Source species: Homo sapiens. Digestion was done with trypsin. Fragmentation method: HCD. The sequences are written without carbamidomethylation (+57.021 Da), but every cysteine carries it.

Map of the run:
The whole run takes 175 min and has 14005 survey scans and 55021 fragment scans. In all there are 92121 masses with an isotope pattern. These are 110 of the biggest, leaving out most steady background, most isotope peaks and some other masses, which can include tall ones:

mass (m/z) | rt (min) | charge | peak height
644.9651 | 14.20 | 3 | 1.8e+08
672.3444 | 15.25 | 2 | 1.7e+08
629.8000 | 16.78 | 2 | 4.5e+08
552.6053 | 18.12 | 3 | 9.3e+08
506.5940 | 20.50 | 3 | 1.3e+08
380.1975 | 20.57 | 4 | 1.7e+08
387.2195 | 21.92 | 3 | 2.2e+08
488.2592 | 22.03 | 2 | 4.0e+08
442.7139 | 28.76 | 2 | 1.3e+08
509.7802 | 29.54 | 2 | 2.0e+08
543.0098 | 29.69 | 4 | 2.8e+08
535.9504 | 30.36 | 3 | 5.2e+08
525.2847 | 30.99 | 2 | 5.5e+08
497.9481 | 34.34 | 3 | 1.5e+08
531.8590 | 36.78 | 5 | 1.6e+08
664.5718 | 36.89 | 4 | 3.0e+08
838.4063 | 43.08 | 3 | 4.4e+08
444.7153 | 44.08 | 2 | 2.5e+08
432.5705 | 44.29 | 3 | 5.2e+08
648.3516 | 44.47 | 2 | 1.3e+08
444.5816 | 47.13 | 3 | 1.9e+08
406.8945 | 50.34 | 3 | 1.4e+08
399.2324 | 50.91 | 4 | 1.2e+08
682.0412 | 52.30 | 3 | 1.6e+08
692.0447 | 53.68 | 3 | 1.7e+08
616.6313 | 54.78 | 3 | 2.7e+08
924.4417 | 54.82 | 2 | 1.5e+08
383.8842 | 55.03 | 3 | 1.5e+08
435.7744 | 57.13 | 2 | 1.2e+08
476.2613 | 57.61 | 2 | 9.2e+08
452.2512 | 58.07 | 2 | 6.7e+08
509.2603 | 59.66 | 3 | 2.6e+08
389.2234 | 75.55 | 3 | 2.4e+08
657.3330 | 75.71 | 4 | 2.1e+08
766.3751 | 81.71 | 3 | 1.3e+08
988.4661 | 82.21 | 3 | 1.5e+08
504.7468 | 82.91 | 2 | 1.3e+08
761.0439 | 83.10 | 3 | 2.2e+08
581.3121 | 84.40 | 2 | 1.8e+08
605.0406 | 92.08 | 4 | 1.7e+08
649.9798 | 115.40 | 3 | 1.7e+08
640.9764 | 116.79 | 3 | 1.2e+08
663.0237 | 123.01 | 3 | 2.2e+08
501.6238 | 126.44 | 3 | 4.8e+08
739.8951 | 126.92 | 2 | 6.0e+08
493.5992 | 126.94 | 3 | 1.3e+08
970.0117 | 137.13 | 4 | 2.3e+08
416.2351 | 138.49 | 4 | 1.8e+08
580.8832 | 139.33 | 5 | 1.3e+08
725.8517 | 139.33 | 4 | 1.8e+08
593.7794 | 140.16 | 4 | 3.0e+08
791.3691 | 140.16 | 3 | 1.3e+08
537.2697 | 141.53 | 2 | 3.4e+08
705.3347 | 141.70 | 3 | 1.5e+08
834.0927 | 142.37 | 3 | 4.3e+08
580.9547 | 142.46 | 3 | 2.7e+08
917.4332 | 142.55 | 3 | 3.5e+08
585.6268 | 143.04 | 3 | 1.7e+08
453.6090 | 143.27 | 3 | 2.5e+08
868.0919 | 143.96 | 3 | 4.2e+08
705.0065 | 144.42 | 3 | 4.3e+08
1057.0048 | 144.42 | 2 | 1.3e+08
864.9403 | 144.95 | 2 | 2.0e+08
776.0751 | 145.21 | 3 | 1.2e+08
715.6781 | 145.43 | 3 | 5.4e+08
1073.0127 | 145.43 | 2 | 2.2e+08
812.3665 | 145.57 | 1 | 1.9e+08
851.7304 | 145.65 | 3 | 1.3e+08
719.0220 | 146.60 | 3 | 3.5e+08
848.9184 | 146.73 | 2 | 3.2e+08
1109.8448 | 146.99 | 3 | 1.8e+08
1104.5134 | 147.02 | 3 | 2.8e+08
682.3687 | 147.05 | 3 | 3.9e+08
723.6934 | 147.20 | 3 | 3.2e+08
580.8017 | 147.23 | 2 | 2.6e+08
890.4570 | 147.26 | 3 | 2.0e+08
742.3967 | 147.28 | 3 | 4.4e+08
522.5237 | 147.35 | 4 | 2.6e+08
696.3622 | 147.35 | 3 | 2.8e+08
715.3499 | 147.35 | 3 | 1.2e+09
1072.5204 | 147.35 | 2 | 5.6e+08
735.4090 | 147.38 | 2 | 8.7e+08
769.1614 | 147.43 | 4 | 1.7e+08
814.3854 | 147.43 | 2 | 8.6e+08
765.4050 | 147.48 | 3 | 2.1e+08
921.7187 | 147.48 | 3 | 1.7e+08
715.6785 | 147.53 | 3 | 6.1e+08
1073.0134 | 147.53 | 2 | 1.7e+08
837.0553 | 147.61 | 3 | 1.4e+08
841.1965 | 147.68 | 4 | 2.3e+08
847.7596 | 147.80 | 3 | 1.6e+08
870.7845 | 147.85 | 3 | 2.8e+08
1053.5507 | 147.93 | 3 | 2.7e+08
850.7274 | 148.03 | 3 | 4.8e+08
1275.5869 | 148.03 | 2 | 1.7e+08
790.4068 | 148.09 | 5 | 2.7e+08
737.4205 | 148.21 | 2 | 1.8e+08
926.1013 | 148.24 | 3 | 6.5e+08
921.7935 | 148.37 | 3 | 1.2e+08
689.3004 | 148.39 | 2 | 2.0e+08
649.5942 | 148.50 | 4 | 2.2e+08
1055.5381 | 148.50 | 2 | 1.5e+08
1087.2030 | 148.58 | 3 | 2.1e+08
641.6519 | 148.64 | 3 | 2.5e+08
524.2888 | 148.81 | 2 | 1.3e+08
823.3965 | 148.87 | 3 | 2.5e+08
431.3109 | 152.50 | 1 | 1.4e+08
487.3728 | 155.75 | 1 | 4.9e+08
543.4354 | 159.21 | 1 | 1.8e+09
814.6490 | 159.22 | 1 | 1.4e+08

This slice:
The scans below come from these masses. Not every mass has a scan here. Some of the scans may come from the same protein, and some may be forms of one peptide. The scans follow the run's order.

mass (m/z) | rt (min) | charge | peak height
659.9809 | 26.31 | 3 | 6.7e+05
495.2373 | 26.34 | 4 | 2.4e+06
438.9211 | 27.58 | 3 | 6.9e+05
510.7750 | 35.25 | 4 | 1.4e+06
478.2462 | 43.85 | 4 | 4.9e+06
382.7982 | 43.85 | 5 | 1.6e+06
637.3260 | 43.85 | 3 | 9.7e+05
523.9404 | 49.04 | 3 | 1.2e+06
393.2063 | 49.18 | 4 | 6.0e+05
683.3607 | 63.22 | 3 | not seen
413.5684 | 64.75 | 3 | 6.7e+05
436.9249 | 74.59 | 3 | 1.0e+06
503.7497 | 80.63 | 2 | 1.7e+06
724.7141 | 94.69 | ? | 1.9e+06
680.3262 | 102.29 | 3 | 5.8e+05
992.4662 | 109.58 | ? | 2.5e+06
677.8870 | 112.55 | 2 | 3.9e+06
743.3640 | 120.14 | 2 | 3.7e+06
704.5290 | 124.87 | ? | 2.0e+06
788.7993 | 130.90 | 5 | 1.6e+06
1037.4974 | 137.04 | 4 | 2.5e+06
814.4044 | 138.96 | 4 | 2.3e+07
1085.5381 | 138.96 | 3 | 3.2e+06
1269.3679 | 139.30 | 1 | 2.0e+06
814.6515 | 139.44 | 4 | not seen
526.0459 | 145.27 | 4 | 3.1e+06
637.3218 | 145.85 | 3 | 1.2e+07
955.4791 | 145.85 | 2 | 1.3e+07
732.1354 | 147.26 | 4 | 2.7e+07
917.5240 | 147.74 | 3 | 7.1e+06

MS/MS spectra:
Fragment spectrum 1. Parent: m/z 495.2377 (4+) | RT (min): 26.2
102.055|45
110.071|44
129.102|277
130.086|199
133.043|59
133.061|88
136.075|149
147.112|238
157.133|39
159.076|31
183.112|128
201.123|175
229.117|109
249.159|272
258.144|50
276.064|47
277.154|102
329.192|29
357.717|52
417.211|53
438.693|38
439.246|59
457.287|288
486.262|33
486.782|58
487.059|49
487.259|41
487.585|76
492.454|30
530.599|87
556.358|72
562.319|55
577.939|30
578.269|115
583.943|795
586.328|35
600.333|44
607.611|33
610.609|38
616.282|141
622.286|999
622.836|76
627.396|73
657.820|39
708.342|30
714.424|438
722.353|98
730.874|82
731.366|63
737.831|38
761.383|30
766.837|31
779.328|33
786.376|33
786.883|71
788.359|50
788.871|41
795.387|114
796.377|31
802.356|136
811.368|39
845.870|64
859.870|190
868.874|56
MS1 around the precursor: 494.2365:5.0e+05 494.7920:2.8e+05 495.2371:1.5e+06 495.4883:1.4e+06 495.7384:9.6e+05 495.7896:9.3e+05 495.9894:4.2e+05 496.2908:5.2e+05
Best candidate: LDCETDREITRQQGEK 90%
Source protein: Ras-related protein Rab-12 (RAB12, Q6IQ22)
Peak labels: 622.29 y15(3+), 583.94 y14(3+), 129.10 y1-H2O, 147.11 y1, 130.09 y1-NH3, 201.12 a2, 229.12 b2, 530.60 y13(3+), 730.87 y12(2+), 622.84 y10(2+), 487.59 y12(3+), 786.88 y13-NH3(2+), 133.04 imm. C(cam), 258.14 y2-H2O, 276.06 int(DC), 102.06 imm. E

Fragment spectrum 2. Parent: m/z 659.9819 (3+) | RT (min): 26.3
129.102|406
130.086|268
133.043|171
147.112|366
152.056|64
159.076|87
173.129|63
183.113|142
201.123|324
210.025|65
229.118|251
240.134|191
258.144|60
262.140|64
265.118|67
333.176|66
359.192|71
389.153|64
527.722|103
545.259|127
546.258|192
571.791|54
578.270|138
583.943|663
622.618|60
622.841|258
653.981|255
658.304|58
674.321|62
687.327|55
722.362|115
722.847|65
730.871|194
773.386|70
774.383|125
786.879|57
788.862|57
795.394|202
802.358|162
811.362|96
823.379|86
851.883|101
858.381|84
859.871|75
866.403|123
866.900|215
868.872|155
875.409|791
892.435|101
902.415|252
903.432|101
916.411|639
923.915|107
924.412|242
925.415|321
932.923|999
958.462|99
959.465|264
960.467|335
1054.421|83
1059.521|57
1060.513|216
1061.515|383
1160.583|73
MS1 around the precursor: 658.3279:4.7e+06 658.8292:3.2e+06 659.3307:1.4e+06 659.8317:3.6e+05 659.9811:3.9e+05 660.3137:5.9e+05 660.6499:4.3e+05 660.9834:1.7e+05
The same neutral mass as scan 1, at another charge and at about the same time. The peaks in common include scan 1's b2, y1, y10(2+), y12(2+) and y14(3+).
Best candidate: LDCETDREITRQQGEK 99%
Source protein: Ras-related protein Rab-12 (RAB12, Q6IQ22)
Peak labels: 932.92 y15(2+), 875.41 y14(2+), 583.94 y14(3+), 916.41 b15(2+), 129.10 y1-H2O, 147.11 y1, 201.12 a2, 130.09 y1-NH3, 622.84 y10(2+), 653.98 precursor-H2O(3+), 229.12 b2, 924.41 y15-NH3(2+), 866.90 y14-NH3(2+), 795.39 y13(2+), 730.87 y12(2+), 133.04 imm. C(cam), 866.40 y14-H2O(2+), 722.36 y12-NH3(2+), 923.92 y15-H2O(2+), 851.88 b14(2+), 823.38 b13(2+), 333.18 y3, 389.15 b3, 258.14 y2-H2O, 786.88 y13-NH3(2+)

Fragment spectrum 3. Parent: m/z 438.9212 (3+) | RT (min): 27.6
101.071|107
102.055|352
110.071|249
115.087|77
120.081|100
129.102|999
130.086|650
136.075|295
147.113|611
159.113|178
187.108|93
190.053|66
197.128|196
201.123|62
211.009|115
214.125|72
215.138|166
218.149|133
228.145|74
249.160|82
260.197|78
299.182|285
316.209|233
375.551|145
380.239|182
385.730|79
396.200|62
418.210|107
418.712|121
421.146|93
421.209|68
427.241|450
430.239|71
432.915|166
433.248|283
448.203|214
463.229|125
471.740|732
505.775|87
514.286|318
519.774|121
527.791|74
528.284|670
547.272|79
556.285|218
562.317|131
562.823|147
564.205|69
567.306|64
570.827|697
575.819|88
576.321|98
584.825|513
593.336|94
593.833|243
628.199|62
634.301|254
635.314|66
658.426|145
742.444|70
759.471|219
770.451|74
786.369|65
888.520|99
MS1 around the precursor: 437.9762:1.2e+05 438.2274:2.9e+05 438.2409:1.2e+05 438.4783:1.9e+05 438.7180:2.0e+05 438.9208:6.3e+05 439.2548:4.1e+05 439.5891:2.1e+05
Best candidate: RAAQETERLLK 99%
Source protein: BAG family molecular chaperone regulator 5 (BAG5, Q9UL15)
Peak labels: 129.10 y1-H2O, 471.74 b8(2+), 570.83 y10-H2O(2+), 528.28 b9(2+), 130.09 y1-NH3, 147.11 y1, 584.83 b10(2+), 427.24 b4, 102.06 imm. E, 299.18 b3, 433.25 precursor-NH3(3+), 759.47 y6, 556.29 b5, 380.24 y6(2+), 432.92 precursor-H2O(3+), 658.43 y5, 463.23 b8-NH3(2+), 519.77 b9-NH3(2+), 101.07 imm. Q, 888.52 y7, 576.32 b10-H2O(2+) M+1, 575.82 b10-H2O(2+), 260.20 y2, 228.15 b2, 214.13 b4(2+), 742.44 y6-NH3, 786.37 b7

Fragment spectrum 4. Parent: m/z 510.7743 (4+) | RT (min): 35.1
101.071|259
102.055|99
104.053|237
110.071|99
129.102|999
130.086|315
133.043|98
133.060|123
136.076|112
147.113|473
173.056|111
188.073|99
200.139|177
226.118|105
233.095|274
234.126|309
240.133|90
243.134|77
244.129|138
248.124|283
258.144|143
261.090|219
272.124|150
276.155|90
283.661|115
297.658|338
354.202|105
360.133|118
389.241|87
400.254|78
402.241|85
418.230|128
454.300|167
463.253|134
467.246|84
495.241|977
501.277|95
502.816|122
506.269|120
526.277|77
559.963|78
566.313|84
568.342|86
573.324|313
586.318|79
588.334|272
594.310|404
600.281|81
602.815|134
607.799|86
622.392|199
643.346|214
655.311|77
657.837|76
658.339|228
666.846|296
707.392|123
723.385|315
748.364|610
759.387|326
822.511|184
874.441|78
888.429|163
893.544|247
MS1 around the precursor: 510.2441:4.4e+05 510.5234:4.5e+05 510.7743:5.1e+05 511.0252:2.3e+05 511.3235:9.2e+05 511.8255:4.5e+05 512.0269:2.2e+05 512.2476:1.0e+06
Best candidate: NRSHVLQQTQRLDTSQK isolated at M+1 90%
Source protein: Hamartin (TSC1, Q92574)
Peak labels: 129.10 y1-H2O, 495.24 b4, 147.11 y1, 594.31 b5, 297.66 b5(2+), 130.09 y1-NH3, 723.39 y12(2+), 666.85 y11(2+), 248.12 b4(2+), 101.07 imm. Q, 658.34 y11-NH3(2+), 258.14 y2-NH3, 463.25 y4, 602.82 y10(2+), 418.23 b7(2+), 707.39 b6, 506.27 precursor-NH3(4+), 354.20 b6(2+), 110.07 imm. H, 467.25 a4, 566.31 a5, 874.44 b15-NH3(2+), 559.96 b14(3+), 526.28 b13(3+), 657.84 y11-H2O(2+)

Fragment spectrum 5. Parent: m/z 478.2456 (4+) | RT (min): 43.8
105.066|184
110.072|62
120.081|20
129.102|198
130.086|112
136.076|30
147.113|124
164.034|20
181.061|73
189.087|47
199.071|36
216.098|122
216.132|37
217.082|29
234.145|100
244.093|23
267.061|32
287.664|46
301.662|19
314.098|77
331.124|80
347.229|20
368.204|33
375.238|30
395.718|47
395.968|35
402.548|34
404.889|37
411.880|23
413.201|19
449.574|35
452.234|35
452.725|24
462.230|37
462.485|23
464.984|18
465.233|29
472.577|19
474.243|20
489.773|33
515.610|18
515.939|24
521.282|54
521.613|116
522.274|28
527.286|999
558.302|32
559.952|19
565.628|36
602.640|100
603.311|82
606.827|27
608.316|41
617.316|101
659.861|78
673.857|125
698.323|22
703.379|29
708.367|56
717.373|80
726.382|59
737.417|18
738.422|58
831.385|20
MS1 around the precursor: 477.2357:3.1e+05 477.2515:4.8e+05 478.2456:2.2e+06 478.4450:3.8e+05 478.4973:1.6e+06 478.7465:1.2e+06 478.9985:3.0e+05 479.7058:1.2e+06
Best candidate: SQDPRNPHNDRFVLSK 99%
Source protein: Transketolase (TKT, P29401)
Peak labels: 527.29 y13(3+), 129.10 y1-H2O, 147.11 y1, 216.10 b2, 130.09 y1-NH3, 234.15 y2, 331.12 b3, 314.10 b3-NH3, 110.07 imm. H, 395.72 y13(4+), 608.32 y15(3+), 216.13 y2-H2O, 404.89 y10(3+), 199.07 b2-NH3, 565.63 y14(3+), 395.97 y13(4+) M+1, 489.77 y8(2+), 368.20 int(PRN), 558.30 y9(2+), 375.24 y6(2+), 606.83 y10(2+), 244.09 int(QD), 698.32 b6, 120.08 imm. F, 347.23 y3

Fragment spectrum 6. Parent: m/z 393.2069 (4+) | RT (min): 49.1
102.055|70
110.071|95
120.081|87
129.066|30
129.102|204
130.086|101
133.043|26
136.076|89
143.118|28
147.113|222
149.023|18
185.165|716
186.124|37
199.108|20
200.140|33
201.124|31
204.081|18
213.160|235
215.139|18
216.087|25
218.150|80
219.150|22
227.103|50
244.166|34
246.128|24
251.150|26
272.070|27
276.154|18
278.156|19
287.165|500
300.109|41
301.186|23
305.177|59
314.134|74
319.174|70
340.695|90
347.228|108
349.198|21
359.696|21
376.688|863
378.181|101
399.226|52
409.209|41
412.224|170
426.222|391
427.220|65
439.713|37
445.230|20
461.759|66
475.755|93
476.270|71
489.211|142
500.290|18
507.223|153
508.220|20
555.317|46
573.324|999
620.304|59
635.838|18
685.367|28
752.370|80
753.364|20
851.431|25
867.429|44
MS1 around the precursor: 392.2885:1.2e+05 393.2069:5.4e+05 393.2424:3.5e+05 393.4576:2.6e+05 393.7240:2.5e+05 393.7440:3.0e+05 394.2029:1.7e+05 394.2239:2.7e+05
Best candidate: RLETHDVVIECAK 99%
Source protein: Hamartin (TSC1, Q92574)
Peak labels: 376.69 b6(2+), 426.22 b7(2+), 147.11 y1, 129.10 y1-H2O, 507.22 y4, 489.21 y4-H2O, 130.09 y1-NH3, 378.18 y3, 110.07 imm. H, 475.76 b8(2+), 752.37 b6, 218.15 y2, 102.06 imm. E, 319.17 b5(2+), 620.30 y5, 200.14 y2-H2O, 201.12 y2-NH3, 133.04 imm. C(cam), 851.43 b7

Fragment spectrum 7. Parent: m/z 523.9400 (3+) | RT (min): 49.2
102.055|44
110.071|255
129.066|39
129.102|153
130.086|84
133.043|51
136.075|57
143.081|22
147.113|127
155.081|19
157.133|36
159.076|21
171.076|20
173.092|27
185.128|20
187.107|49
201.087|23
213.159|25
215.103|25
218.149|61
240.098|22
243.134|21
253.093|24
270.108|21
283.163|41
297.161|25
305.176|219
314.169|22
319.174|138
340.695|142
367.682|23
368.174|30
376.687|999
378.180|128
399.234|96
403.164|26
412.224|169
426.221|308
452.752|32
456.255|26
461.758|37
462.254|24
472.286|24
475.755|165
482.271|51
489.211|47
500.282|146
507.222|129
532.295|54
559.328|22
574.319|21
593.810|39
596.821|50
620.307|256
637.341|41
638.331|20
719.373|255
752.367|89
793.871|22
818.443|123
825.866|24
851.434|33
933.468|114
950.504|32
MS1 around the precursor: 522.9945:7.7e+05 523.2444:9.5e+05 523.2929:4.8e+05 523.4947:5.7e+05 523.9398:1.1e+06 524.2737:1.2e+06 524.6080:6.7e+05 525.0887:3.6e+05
Same neutral mass as scan 6, at another charge and at about the same time. The peaks in common include that scan's b7, b7(2+), b8(2+), y1, y2, y3, y4 and y5.
Best candidate: RLETHDVVIECAK 99%
Source protein: Hamartin (TSC1, Q92574)
Peak labels: 376.69 b6(2+), 426.22 b7(2+), 620.31 y5, 110.07 imm. H, 719.37 y6, 475.76 b8(2+), 129.10 y1-H2O, 500.28 b4, 319.17 b5(2+), 507.22 y4, 378.18 y3, 147.11 y1, 818.44 y7, 933.47 y8, 399.23 b3, 752.37 b6, 130.09 y1-NH3, 218.15 y2, 532.30 b9(2+), 133.04 imm. C(cam), 482.27 b4-H2O, 596.82 b10(2+), 187.11 int(DV-CO), 489.21 y4-H2O, 102.06 imm. E, 637.34 b5, 851.43 b7, 950.50 b8, 368.17 b6-NH3(2+), 403.16 int(IEC), 213.16 int(VI), 215.10 int(DV), 253.09 int(HD), 472.29 a4, 367.68 b6-H2O(2+), 314.17 int(DVV), 243.13 int(LE)

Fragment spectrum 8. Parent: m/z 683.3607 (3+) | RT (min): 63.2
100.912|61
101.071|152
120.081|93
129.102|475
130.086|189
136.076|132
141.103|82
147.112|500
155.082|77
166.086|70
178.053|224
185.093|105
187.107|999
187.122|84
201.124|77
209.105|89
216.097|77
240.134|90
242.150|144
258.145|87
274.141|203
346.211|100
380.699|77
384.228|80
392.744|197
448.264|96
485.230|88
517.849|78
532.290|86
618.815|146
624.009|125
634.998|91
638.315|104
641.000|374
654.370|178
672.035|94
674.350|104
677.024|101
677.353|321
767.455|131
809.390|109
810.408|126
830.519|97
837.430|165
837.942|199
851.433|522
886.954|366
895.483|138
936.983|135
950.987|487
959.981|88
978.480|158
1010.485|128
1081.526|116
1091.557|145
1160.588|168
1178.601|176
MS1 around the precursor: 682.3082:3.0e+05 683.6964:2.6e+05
Best candidate: LQARGQLQAAESRYEAQK isolated at M+1 99%
Source protein: Hamartin (TSC1, Q92574)
Peak labels: 851.43 b15(2+), 147.11 y1, 950.99 b17(2+), 129.10 y1-H2O, 886.95 b16(2+), 677.35 precursor-NH3(3+), 130.09 y1-NH3, 654.37 b6, 101.07 imm. Q, 618.82 b12-NH3(2+), 242.15 b2, 136.08 imm. Y, 767.46 b7, 1010.49 y8, 1081.53 y9, 638.32 y5, 677.02 precursor-H2O(3+), 346.21 y3, 448.26 b8(2+), 258.15 y2-NH3, 384.23 b7(2+)

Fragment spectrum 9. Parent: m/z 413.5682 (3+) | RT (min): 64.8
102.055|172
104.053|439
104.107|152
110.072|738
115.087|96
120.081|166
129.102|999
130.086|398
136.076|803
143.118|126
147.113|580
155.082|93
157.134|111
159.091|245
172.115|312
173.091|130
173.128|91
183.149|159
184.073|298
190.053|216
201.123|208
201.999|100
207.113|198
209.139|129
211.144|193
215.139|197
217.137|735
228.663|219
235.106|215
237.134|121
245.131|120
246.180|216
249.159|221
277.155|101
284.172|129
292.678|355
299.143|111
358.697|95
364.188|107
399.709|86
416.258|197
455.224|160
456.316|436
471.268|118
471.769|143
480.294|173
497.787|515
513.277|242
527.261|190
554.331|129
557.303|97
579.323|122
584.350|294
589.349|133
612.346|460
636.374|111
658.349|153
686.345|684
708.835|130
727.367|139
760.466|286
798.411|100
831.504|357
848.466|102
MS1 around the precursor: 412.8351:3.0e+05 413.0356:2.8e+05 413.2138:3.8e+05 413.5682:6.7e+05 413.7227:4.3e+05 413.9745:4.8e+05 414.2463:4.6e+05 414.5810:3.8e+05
Best candidate: MLYAATRATLK 99%
Source protein: Twinfilin-1 (TWF1, Q12792)
Peak labels: 129.10 y1-H2O, 136.08 imm. Y, 217.14 a2, 147.11 y1, 497.79 y9(2+), 104.05 imm. M, 130.09 y1-NH3, 831.50 y8, 760.47 y7, 416.26 y8(2+), 554.33 y10(2+), 245.13 b2
Apparently also in the isolation window: AIRDGVIEASINHEK, 4+, precursor 413.72. Ions: 513.28 b5, 612.35 b6, 727.37 y6, 798.41 y7

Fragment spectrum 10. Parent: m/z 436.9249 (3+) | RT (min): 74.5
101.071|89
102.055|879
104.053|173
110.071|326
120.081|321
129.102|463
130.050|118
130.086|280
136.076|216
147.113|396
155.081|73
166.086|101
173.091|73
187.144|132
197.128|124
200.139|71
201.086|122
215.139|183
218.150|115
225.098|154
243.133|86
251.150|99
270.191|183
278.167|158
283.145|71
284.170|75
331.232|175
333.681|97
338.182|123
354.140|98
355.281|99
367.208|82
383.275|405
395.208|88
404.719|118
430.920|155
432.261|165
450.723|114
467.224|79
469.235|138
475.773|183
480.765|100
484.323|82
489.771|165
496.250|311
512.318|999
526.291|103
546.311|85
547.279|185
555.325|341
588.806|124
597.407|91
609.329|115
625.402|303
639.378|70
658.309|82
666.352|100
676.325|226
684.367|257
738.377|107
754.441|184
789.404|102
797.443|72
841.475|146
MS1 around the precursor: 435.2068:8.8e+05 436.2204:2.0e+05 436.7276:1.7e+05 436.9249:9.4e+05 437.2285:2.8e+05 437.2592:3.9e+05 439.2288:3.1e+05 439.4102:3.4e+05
Best candidate: RILELESHLAK 99%
Source protein: Hamartin (TSC1, Q92574)
Peak labels: 512.32 b4, 102.06 imm. E, 129.10 y1-H2O, 383.28 b3, 147.11 y1, 555.33 y5, 110.07 imm. H, 625.40 b5, 130.09 y1-NH3, 684.37 y6, 754.44 b6, 270.19 b2, 215.14 int(LE-CO), 331.23 y3, 489.77 b8(2+), 278.17 y5(2+), 430.92 precursor-H2O(3+), 225.10 int(SH), 841.48 b7, 338.18 int(SHL), 218.15 y2, 666.35 y6-H2O, 480.77 b8-H2O(2+), 251.15 int(HL), 355.28 a3, 354.14 int(ESH), 333.68 y6-H2O(2+), 597.41 a5, 243.13 int(LE), 546.31 b9(2+), 484.32 a4, 467.22 int(LESH), 797.44 y7, 200.14 y2-H2O

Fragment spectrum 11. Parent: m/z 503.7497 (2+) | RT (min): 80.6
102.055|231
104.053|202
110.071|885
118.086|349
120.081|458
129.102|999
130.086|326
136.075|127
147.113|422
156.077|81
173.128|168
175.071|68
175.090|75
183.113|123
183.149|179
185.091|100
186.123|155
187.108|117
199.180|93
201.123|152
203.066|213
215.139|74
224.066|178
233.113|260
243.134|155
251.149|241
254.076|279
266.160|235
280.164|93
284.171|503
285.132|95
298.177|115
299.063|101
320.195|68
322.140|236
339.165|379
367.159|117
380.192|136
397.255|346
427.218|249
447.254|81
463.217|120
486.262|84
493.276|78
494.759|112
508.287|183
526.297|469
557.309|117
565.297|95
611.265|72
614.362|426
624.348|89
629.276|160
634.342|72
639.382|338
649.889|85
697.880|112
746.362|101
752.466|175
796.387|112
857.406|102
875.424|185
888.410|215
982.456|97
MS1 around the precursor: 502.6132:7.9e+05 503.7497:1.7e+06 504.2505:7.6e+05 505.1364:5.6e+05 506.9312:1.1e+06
Best candidate: ELHLDDHK 75%
Source protein: Potassium-transporting ATPase alpha chain 2 (ATP12A, P54707), if the peptide is right
Peak labels: 129.10 y1-H2O, 110.07 imm. H, 284.17 y2, 147.11 y1, 130.09 y1-NH3, 266.16 y2-H2O, 102.06 a1, 243.13 b2, 380.19 b3, 746.36 y6-H2O, 493.28 b4, 215.14 a2

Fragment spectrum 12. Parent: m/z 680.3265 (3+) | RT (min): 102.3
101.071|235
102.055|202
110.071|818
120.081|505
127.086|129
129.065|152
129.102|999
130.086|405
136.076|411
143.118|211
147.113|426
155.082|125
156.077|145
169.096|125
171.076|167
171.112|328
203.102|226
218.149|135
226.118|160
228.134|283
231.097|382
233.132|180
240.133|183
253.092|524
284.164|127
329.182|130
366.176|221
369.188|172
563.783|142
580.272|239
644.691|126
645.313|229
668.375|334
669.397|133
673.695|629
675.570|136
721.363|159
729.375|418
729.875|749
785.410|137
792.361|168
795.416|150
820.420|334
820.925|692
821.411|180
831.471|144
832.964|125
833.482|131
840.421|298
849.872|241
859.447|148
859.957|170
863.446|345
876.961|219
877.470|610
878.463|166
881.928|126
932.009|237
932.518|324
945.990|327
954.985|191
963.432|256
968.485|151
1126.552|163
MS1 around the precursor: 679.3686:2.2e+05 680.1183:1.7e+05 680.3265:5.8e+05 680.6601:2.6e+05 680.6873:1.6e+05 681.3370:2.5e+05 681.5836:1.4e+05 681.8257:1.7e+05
Best candidate: LGGLDYMYSAQGN(deam)GGGPPRK 95%
Source protein: N-terminal kinase-like protein (SCYL1, Q96KG9)
Peak labels: 129.10 y1-H2O, 147.11 y1, 136.08 imm. Y, 130.09 y1-NH3, 668.38 y7, 171.11 b2, 840.42 y9, 228.13 b3, 963.43 y19(2+), 849.87 y16(2+), 101.07 imm. Q, 645.31 y13(2+), 143.12 a2, 792.36 y15(2+), 1126.55 y12, 968.49 y10, 563.78 y12(2+)

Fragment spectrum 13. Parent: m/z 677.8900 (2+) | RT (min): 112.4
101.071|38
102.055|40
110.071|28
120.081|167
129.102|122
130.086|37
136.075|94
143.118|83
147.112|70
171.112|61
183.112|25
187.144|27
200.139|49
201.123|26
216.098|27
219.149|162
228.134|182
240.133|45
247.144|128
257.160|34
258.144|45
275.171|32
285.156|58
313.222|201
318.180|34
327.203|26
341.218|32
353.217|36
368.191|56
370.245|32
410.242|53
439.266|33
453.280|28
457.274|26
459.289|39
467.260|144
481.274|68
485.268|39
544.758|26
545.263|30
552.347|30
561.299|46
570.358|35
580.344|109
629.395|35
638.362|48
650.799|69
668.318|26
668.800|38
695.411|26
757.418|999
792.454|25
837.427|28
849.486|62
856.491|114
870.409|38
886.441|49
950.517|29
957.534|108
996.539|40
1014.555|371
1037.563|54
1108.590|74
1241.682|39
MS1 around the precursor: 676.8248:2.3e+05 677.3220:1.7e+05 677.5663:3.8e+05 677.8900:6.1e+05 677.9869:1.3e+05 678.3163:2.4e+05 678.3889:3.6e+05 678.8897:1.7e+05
Best candidate: IGGIGTVPVGRVET 99%
Source protein: Elongation factor 1-alpha 1 (EEF1A1, P68104) (or a close relative)
Peak labels: 757.42 y7, 1014.56 y10, 313.22 a4, 228.13 b3, 856.49 y8, 580.34 b7-H2O, 957.53 y9, 143.12 a2, 481.27 b6-H2O, 171.11 b2, 285.16 int(GGIG), 200.14 a3, 638.36 int(PVGRVE), 561.30 y5, 240.13 int(GTV-H2O), 258.14 int(GTV), 102.06 y1-H2O, 996.54 y10-H2O, 1241.68 y13, 353.22 int(VPVG), 341.22 b4, 695.41 b8, 201.12 int(TV), 183.11 int(TV-H2O)

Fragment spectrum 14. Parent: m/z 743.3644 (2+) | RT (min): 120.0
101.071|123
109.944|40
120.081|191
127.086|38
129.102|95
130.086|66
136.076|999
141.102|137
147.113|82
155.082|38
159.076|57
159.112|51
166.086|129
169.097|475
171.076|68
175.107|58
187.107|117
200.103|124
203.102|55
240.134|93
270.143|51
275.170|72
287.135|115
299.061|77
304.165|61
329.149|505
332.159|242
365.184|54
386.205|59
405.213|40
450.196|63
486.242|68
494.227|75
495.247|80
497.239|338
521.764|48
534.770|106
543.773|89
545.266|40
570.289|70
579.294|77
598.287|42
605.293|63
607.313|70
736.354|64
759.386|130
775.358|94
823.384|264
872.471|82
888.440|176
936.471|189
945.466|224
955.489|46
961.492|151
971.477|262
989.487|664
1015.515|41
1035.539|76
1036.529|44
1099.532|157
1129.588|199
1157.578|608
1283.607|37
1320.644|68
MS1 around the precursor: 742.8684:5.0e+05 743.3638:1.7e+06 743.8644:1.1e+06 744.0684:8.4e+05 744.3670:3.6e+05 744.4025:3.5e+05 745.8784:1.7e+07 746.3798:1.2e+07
Best candidate: no reliable match

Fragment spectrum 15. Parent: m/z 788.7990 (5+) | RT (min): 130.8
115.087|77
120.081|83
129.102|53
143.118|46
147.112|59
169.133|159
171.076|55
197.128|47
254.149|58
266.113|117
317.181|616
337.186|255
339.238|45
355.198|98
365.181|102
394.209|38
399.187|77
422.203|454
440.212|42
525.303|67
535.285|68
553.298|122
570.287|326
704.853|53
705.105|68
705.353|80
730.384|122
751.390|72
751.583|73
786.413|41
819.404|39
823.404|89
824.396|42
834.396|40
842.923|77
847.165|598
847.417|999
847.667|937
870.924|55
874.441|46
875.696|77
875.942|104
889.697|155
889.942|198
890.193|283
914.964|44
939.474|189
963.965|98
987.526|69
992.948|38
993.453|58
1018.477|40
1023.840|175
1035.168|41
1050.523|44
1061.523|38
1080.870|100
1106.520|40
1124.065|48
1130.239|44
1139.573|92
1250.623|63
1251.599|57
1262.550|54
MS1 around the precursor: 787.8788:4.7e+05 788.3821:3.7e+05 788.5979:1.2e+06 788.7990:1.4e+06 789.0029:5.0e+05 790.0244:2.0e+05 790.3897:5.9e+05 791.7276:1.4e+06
Best candidate: unassigned

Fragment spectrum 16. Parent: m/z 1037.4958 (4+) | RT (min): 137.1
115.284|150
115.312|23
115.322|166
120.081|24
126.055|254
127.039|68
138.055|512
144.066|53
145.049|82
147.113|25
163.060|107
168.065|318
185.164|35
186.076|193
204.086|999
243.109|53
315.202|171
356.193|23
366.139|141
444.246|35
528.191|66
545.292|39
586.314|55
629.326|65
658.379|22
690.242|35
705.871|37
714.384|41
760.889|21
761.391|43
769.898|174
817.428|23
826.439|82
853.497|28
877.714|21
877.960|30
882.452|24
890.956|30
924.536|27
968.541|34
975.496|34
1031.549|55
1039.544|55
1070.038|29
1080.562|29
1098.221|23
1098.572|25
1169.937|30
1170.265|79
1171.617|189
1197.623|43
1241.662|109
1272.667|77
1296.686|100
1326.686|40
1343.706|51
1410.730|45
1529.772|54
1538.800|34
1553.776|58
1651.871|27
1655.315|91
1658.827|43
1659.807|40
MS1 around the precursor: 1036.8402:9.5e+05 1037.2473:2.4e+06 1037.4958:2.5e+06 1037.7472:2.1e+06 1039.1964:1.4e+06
Best candidate: no peptide assigned

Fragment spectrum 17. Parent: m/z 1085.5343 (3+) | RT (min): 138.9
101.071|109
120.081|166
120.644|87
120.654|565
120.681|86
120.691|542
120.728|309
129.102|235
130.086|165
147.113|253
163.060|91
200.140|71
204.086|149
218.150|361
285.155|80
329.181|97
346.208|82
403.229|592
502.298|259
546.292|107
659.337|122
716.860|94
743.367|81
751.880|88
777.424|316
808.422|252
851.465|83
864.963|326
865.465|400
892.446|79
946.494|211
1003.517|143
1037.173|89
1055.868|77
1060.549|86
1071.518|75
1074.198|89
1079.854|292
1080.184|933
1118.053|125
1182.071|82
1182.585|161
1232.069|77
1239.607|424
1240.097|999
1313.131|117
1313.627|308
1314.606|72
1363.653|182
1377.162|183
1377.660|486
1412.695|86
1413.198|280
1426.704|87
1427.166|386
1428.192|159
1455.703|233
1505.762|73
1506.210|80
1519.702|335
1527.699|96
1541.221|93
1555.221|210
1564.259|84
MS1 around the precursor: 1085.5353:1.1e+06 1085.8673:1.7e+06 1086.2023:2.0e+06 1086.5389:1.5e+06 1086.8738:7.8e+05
Best candidate: GICFIRTSRPENAIIYNNNEDFQVGQAK 99%
Source protein: Transketolase (TKT, P29401)
Peak labels: 1080.18 precursor-NH3(3+) M+1, 403.23 y4, 1377.66 b23(2+) M+1, 865.47 b15(2+) M+1, 218.15 y2, 864.96 b15(2+), 777.42 y7, 1313.63 b22(2+) M+1, 1079.85 precursor-NH3(3+), 502.30 y5, 147.11 y1, 808.42 b14(2+), 129.10 y1-H2O, 946.49 b16(2+), 1377.16 b23(2+), 120.08 imm. F, 130.09 y1-NH3, 1003.52 b17(2+), 659.34 b11(2+), 1313.13 b22(2+), 101.07 imm. Q, 546.29 b9(2+), 329.18 y3-NH3, 751.88 b13(2+), 1426.70 b24(2+), 1182.07 b20(2+), 346.21 y3, 743.37 b13-NH3(2+), 285.16 int(QVG), 892.45 y8, 200.14 y2-H2O

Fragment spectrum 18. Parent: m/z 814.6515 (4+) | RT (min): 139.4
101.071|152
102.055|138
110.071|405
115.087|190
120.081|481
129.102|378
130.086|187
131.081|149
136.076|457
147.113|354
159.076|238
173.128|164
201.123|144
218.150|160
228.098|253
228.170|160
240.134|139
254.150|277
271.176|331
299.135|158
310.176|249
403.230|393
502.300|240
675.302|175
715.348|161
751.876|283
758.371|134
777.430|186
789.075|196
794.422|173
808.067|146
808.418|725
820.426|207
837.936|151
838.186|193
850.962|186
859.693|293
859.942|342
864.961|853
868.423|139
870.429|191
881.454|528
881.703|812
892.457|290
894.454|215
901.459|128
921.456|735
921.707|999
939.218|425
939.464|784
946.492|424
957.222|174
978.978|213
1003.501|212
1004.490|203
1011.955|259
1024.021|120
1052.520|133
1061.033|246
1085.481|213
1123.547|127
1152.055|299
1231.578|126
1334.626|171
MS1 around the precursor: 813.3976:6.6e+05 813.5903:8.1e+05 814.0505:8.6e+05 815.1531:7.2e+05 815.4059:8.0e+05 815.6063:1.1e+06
Relative to scan 17, the neutral mass is about 1.00 Da heavier. Shared peaks include scan 17's b16(2+), b17(2+), y1, y2, y4, y5, y7 and y8.
Best candidate: GICFIRTSRPENAIIYNN(deam)NEDFQVGQAK 60%; or GICFIRTSRPENAIIYN(deam)NNEDFQVGQAK 20%; or GICFIRTSRPENAIIYNNN(deam)EDFQVGQAK 5%
Source protein: Transketolase (TKT, P29401)
Peak labels (top candidate): 864.96 b15(2+), 808.42 b14(2+), 120.08 imm. F, 136.08 imm. Y, 946.49 b16(2+), 403.23 y4, 129.10 y1-H2O, 147.11 y1, 1152.06 y20-H2O(2+), 892.46 y8, 751.88 b13(2+), 1061.03 b18(2+), 502.30 y5, 1003.50 b17(2+), 130.09 y1-NH3, 777.43 y7, 218.15 y2, 101.07 imm. Q, 201.12 y2-NH3, 868.42 y15-H2O(2+), 102.06 imm. E, 1052.52 b18-NH3(2+), 1231.58 b21-NH3(2+)

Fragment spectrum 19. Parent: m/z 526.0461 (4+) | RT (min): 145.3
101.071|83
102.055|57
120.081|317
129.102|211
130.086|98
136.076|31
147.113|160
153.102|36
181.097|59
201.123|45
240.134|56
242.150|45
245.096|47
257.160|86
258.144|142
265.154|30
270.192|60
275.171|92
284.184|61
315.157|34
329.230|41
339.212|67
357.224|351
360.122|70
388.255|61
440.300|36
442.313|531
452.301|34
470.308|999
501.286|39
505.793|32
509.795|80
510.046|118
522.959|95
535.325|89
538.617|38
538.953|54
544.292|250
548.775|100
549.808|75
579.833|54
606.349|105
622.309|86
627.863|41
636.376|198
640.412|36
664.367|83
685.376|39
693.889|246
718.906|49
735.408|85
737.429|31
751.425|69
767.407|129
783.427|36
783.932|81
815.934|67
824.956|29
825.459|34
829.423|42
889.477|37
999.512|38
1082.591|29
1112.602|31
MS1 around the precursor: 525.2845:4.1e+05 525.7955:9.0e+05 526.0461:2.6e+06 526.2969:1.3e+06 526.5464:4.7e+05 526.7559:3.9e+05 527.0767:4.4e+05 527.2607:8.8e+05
Best candidate: RLSLPM(ox)DIRLPQEFLQK isolated at M+1 98%
Source protein: Cyclin-dependent kinase 18 (CDK18, Q07002)
Peak labels: 470.31 b4, 442.31 a4, 357.22 b3, 120.08 imm. F, 544.29 y13(3+), 693.89 y11(2+), 129.10 y1-H2O, 636.38 y10(2+), 147.11 y1, 258.14 y2-NH3, 767.41 y12(2+), 510.05 precursor-CH4SO(4+) M+1, 606.35 b10(2+), 130.09 y1-NH3, 275.17 y2, 535.33 y4, 257.16 y2-H2O, 735.41 y12-CH4SO(2+), 101.07 imm. Q, 664.37 y5, 783.93 y13-CH4SO(2+), 509.80 precursor-CH4SO(4+), 549.81 b9(2+), 360.12 int(PM(ox)D), 339.21 b3-H2O, 815.93 y13(2+), 284.18 b5(2+), 388.26 y3, 270.19 b2, 102.06 imm. E, 579.83 y9(2+), 718.91 b12(2+), 245.10 int(PM(ox)), 201.12 int(LS), 242.15 int(LQ), 829.42 b7, 329.23 a3, 627.86 y10-NH3(2+), 685.38 y11-NH3(2+), 889.48 y7, 783.43 b13(2+), 452.30 b4-H2O

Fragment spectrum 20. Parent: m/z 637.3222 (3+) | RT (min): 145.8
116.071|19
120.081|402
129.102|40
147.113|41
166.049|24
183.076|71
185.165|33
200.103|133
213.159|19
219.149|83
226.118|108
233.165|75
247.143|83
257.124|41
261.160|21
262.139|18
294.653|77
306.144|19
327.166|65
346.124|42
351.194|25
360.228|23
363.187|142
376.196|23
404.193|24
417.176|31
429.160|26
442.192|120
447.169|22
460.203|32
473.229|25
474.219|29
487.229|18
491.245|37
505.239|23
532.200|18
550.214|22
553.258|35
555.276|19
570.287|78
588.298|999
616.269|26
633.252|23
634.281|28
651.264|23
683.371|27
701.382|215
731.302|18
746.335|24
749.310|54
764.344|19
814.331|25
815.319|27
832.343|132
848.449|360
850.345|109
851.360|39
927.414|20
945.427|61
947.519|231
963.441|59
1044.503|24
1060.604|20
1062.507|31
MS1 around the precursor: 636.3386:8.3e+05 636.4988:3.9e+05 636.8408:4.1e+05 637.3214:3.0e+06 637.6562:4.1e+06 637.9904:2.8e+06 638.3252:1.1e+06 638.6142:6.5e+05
Best candidate: AQGFTEDTIVFLPQTDK 99%
Source protein: Prostaglandin-H2 D-isomerase (PTGDS, P41222)
Peak labels: 588.30 y5, 120.08 imm. F, 848.45 y7, 947.52 y8, 701.38 y6, 363.19 y3, 200.10 b2, 832.34 b8-H2O, 442.19 int(PQTD), 226.12 int(PQ), 219.15 int(VF-CO), 247.14 int(VF), 570.29 y5-H2O, 294.65 y5(2+), 233.17 int(FL-CO), 183.08 b2-NH3, 327.17 int(PQT), 945.43 b9-H2O, 963.44 b9, 749.31 b7, 346.12 int(TED), 147.11 y1, 257.12 b3, 129.10 y1-H2O, 491.25 y4, 185.17 int(IV-CO), 1062.51 b10, 474.22 y4-NH3, 634.28 b6, 683.37 y6-H2O, 616.27 b6-H2O, 351.19 y6(2+), 1044.50 b10-H2O, 404.19 b4, 376.20 a4, 505.24 b5, 360.23 int(IVF), 447.17 int(TEDT), 261.16 int(FL), 1060.60 y9, 213.16 int(IV), 306.14 int(GFT), 487.23 b5-H2O, 731.30 b7-H2O, 262.14 y2

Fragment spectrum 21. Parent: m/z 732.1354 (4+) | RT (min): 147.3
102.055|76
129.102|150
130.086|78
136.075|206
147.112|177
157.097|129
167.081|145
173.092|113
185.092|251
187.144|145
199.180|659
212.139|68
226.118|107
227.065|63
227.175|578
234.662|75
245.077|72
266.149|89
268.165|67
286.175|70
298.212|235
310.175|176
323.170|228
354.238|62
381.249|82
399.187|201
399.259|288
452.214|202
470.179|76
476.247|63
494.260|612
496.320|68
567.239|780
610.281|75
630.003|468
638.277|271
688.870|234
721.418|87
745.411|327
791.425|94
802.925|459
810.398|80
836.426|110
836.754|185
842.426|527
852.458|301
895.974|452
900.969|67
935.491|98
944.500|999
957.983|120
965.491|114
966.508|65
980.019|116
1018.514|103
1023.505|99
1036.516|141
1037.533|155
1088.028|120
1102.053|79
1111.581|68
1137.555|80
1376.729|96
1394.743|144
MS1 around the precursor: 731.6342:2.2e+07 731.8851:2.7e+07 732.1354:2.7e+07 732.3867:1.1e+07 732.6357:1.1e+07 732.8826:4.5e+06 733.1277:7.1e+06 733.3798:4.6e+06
Best candidate: ILATPPQEDAPSVDIANIRMPSLPSYK isolated at M+2 99%
Source protein: Transketolase (TKT, P29401)
Peak labels: 944.50 y17(2+), 567.24 int(PPQED), 199.18 a2, 494.26 y4, 227.18 b2, 842.43 y23(3+), 630.00 y17(3+), 802.93 y14(2+), 895.97 y16(2+), 745.41 y13(2+), 852.46 y15(2+), 399.26 b4, 638.28 int(PPQEDA), 185.09 int(PS), 298.21 b3, 688.87 y12(2+), 323.17 int(PPQ), 136.08 imm. Y, 452.21 int(PPQE), 399.19 int(PSVD), 147.11 y1, 310.18 y2, 1037.53 y19(2+), 129.10 y1-H2O, 167.08 int(PS-H2O), 157.10 int(PS-CO), 980.02 y18(2+), 965.49 b9, 173.09 int(AT), 226.12 int(PQ), 1018.51 b10-H2O, 935.49 y17-H2O(2+), 1376.73 y12, 791.43 y7, 721.42 b7, 381.25 b4-H2O, 1102.05 y20(2+), 130.09 y1-NH3, 102.06 imm. E, 245.08 int(ED), 286.18 int(LAT), 268.17 int(LAT-H2O), 227.07 int(ED-H2O), 476.25 y4-H2O

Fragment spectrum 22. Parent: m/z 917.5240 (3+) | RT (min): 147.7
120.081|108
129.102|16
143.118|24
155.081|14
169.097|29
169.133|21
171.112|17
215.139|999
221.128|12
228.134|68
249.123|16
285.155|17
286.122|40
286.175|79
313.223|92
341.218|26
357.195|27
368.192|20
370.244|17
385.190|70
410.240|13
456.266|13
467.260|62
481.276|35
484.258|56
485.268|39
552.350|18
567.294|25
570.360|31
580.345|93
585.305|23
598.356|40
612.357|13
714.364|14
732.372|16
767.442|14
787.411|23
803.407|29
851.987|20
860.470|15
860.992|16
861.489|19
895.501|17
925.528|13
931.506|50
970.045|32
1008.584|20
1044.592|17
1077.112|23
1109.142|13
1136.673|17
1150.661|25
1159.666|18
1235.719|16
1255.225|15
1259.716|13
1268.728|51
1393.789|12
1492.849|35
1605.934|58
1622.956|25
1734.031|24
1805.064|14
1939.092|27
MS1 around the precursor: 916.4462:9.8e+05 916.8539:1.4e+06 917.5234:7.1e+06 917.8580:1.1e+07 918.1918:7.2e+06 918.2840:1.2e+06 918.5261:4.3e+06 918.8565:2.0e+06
Against scan 13, the neutral mass is about 1395.78 Da heavier. Shared peaks include that scan's b2, b3 and b4.
Best candidate: IGGIGTVPVGRVETGVLKPGMVVTFAPV 90%
Source protein: Elongation factor 1-alpha 1 (EEF1A1, P68104) (or a close relative)
Peak labels: 215.14 y2, 120.08 imm. F, 580.35 b7-H2O, 313.22 a4, 286.18 y3, 385.19 int(PGMV), 228.13 b3, 1605.93 b17, 484.26 int(PGMVV), 1268.73 b26(2+), 286.12 int(PGM), 598.36 b7, 1492.85 b16, 481.28 b6-H2O, 970.05 y19-H2O(2+), 570.36 a7, 169.10 int(AP), 1939.09 y19-H2O, 341.22 b4, 1150.66 b24-H2O(2+), 1734.03 b18, 143.12 a2, 1077.11 y21(2+), 585.31 int(PGMVVT), 1159.67 b24(2+), 171.11 b2, 285.16 int(GGIG), 249.12 int(TF), 1235.72 b13, 155.08 int(PG), 1109.14 b23(2+), 1259.72 b26-H2O(2+), 1393.79 b15, 221.13 int(TF-CO)

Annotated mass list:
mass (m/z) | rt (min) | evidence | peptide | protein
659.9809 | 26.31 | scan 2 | LDCETDREITRQQGEK | RAB12
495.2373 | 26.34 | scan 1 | LDCETDREITRQQGEK | RAB12
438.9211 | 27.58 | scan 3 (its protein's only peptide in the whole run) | RAAQETERLLK | BAG5 (rests on one peptide)
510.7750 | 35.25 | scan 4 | NRSHVLQQTQRLDTSQK isolated at M+1 | TSC1
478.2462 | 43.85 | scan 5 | SQDPRNPHNDRFVLSK | TKT
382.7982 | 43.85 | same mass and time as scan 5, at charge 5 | SQDPRNPHNDRFVLSK | TKT
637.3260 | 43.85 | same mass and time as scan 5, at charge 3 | SQDPRNPHNDRFVLSK | TKT
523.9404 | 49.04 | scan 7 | RLETHDVVIECAK | TSC1
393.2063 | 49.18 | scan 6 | RLETHDVVIECAK | TSC1
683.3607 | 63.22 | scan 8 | LQARGQLQAAESRYEAQK isolated at M+1 | TSC1
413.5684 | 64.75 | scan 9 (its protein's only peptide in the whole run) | MLYAATRATLK | TWF1 (rests on one peptide)
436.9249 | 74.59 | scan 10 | RILELESHLAK | TSC1
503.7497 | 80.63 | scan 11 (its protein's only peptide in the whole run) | ELHLDDHK (uncertain) | ATP12A, if the peptide is right (rests on one peptide)
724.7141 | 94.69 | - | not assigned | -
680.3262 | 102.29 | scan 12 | LGGLDYMYSAQGN(deam)GGGPPRK | SCYL1
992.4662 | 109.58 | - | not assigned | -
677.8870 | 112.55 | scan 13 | IGGIGTVPVGRVET | EEF1A1 (or a close relative)
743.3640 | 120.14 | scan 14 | not assigned | -
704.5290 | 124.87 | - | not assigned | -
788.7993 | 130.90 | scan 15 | not assigned | -
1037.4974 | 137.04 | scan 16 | not assigned | -
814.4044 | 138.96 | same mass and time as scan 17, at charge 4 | GICFIRTSRPENAIIYNNNEDFQVGQAK | TKT
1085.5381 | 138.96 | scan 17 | GICFIRTSRPENAIIYNNNEDFQVGQAK | TKT
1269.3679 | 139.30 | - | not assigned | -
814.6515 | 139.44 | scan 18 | GICFIRTSRPENAIIYNN(deam)NEDFQVGQAK (site uncertain) | TKT
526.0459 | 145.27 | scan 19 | RLSLPM(ox)DIRLPQEFLQK isolated at M+1 | CDK18
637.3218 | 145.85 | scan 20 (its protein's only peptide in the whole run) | AQGFTEDTIVFLPQTDK | PTGDS (rests on one peptide)
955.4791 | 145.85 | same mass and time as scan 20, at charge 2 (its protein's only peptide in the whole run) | AQGFTEDTIVFLPQTDK | PTGDS (rests on one peptide)
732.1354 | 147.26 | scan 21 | ILATPPQEDAPSVDIANIRMPSLPSYK isolated at M+2 | TKT
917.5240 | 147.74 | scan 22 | IGGIGTVPVGRVETGVLKPGMVVTFAPV | EEF1A1 (or a close relative)

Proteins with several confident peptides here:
- Scans 4, 6, 7, 8 and 10: 4 peptides of Hamartin (TSC1, Q92574). These scans cover residues 249-261, 891-918 and 935-952 of its 1164 residues.
- Scans 5, 17, 18 and 21: 3 peptides of Transketolase (TKT, P29401). These scans cover residues 60-75, 284-310 and 466-493 of its 623 residues.
- Scans 13 and 22: 2 peptides of Elongation factor 1-alpha 1 (EEF1A1, P68104). These scans cover residues 256-283 of its 462 residues. Each could also come from a close relative.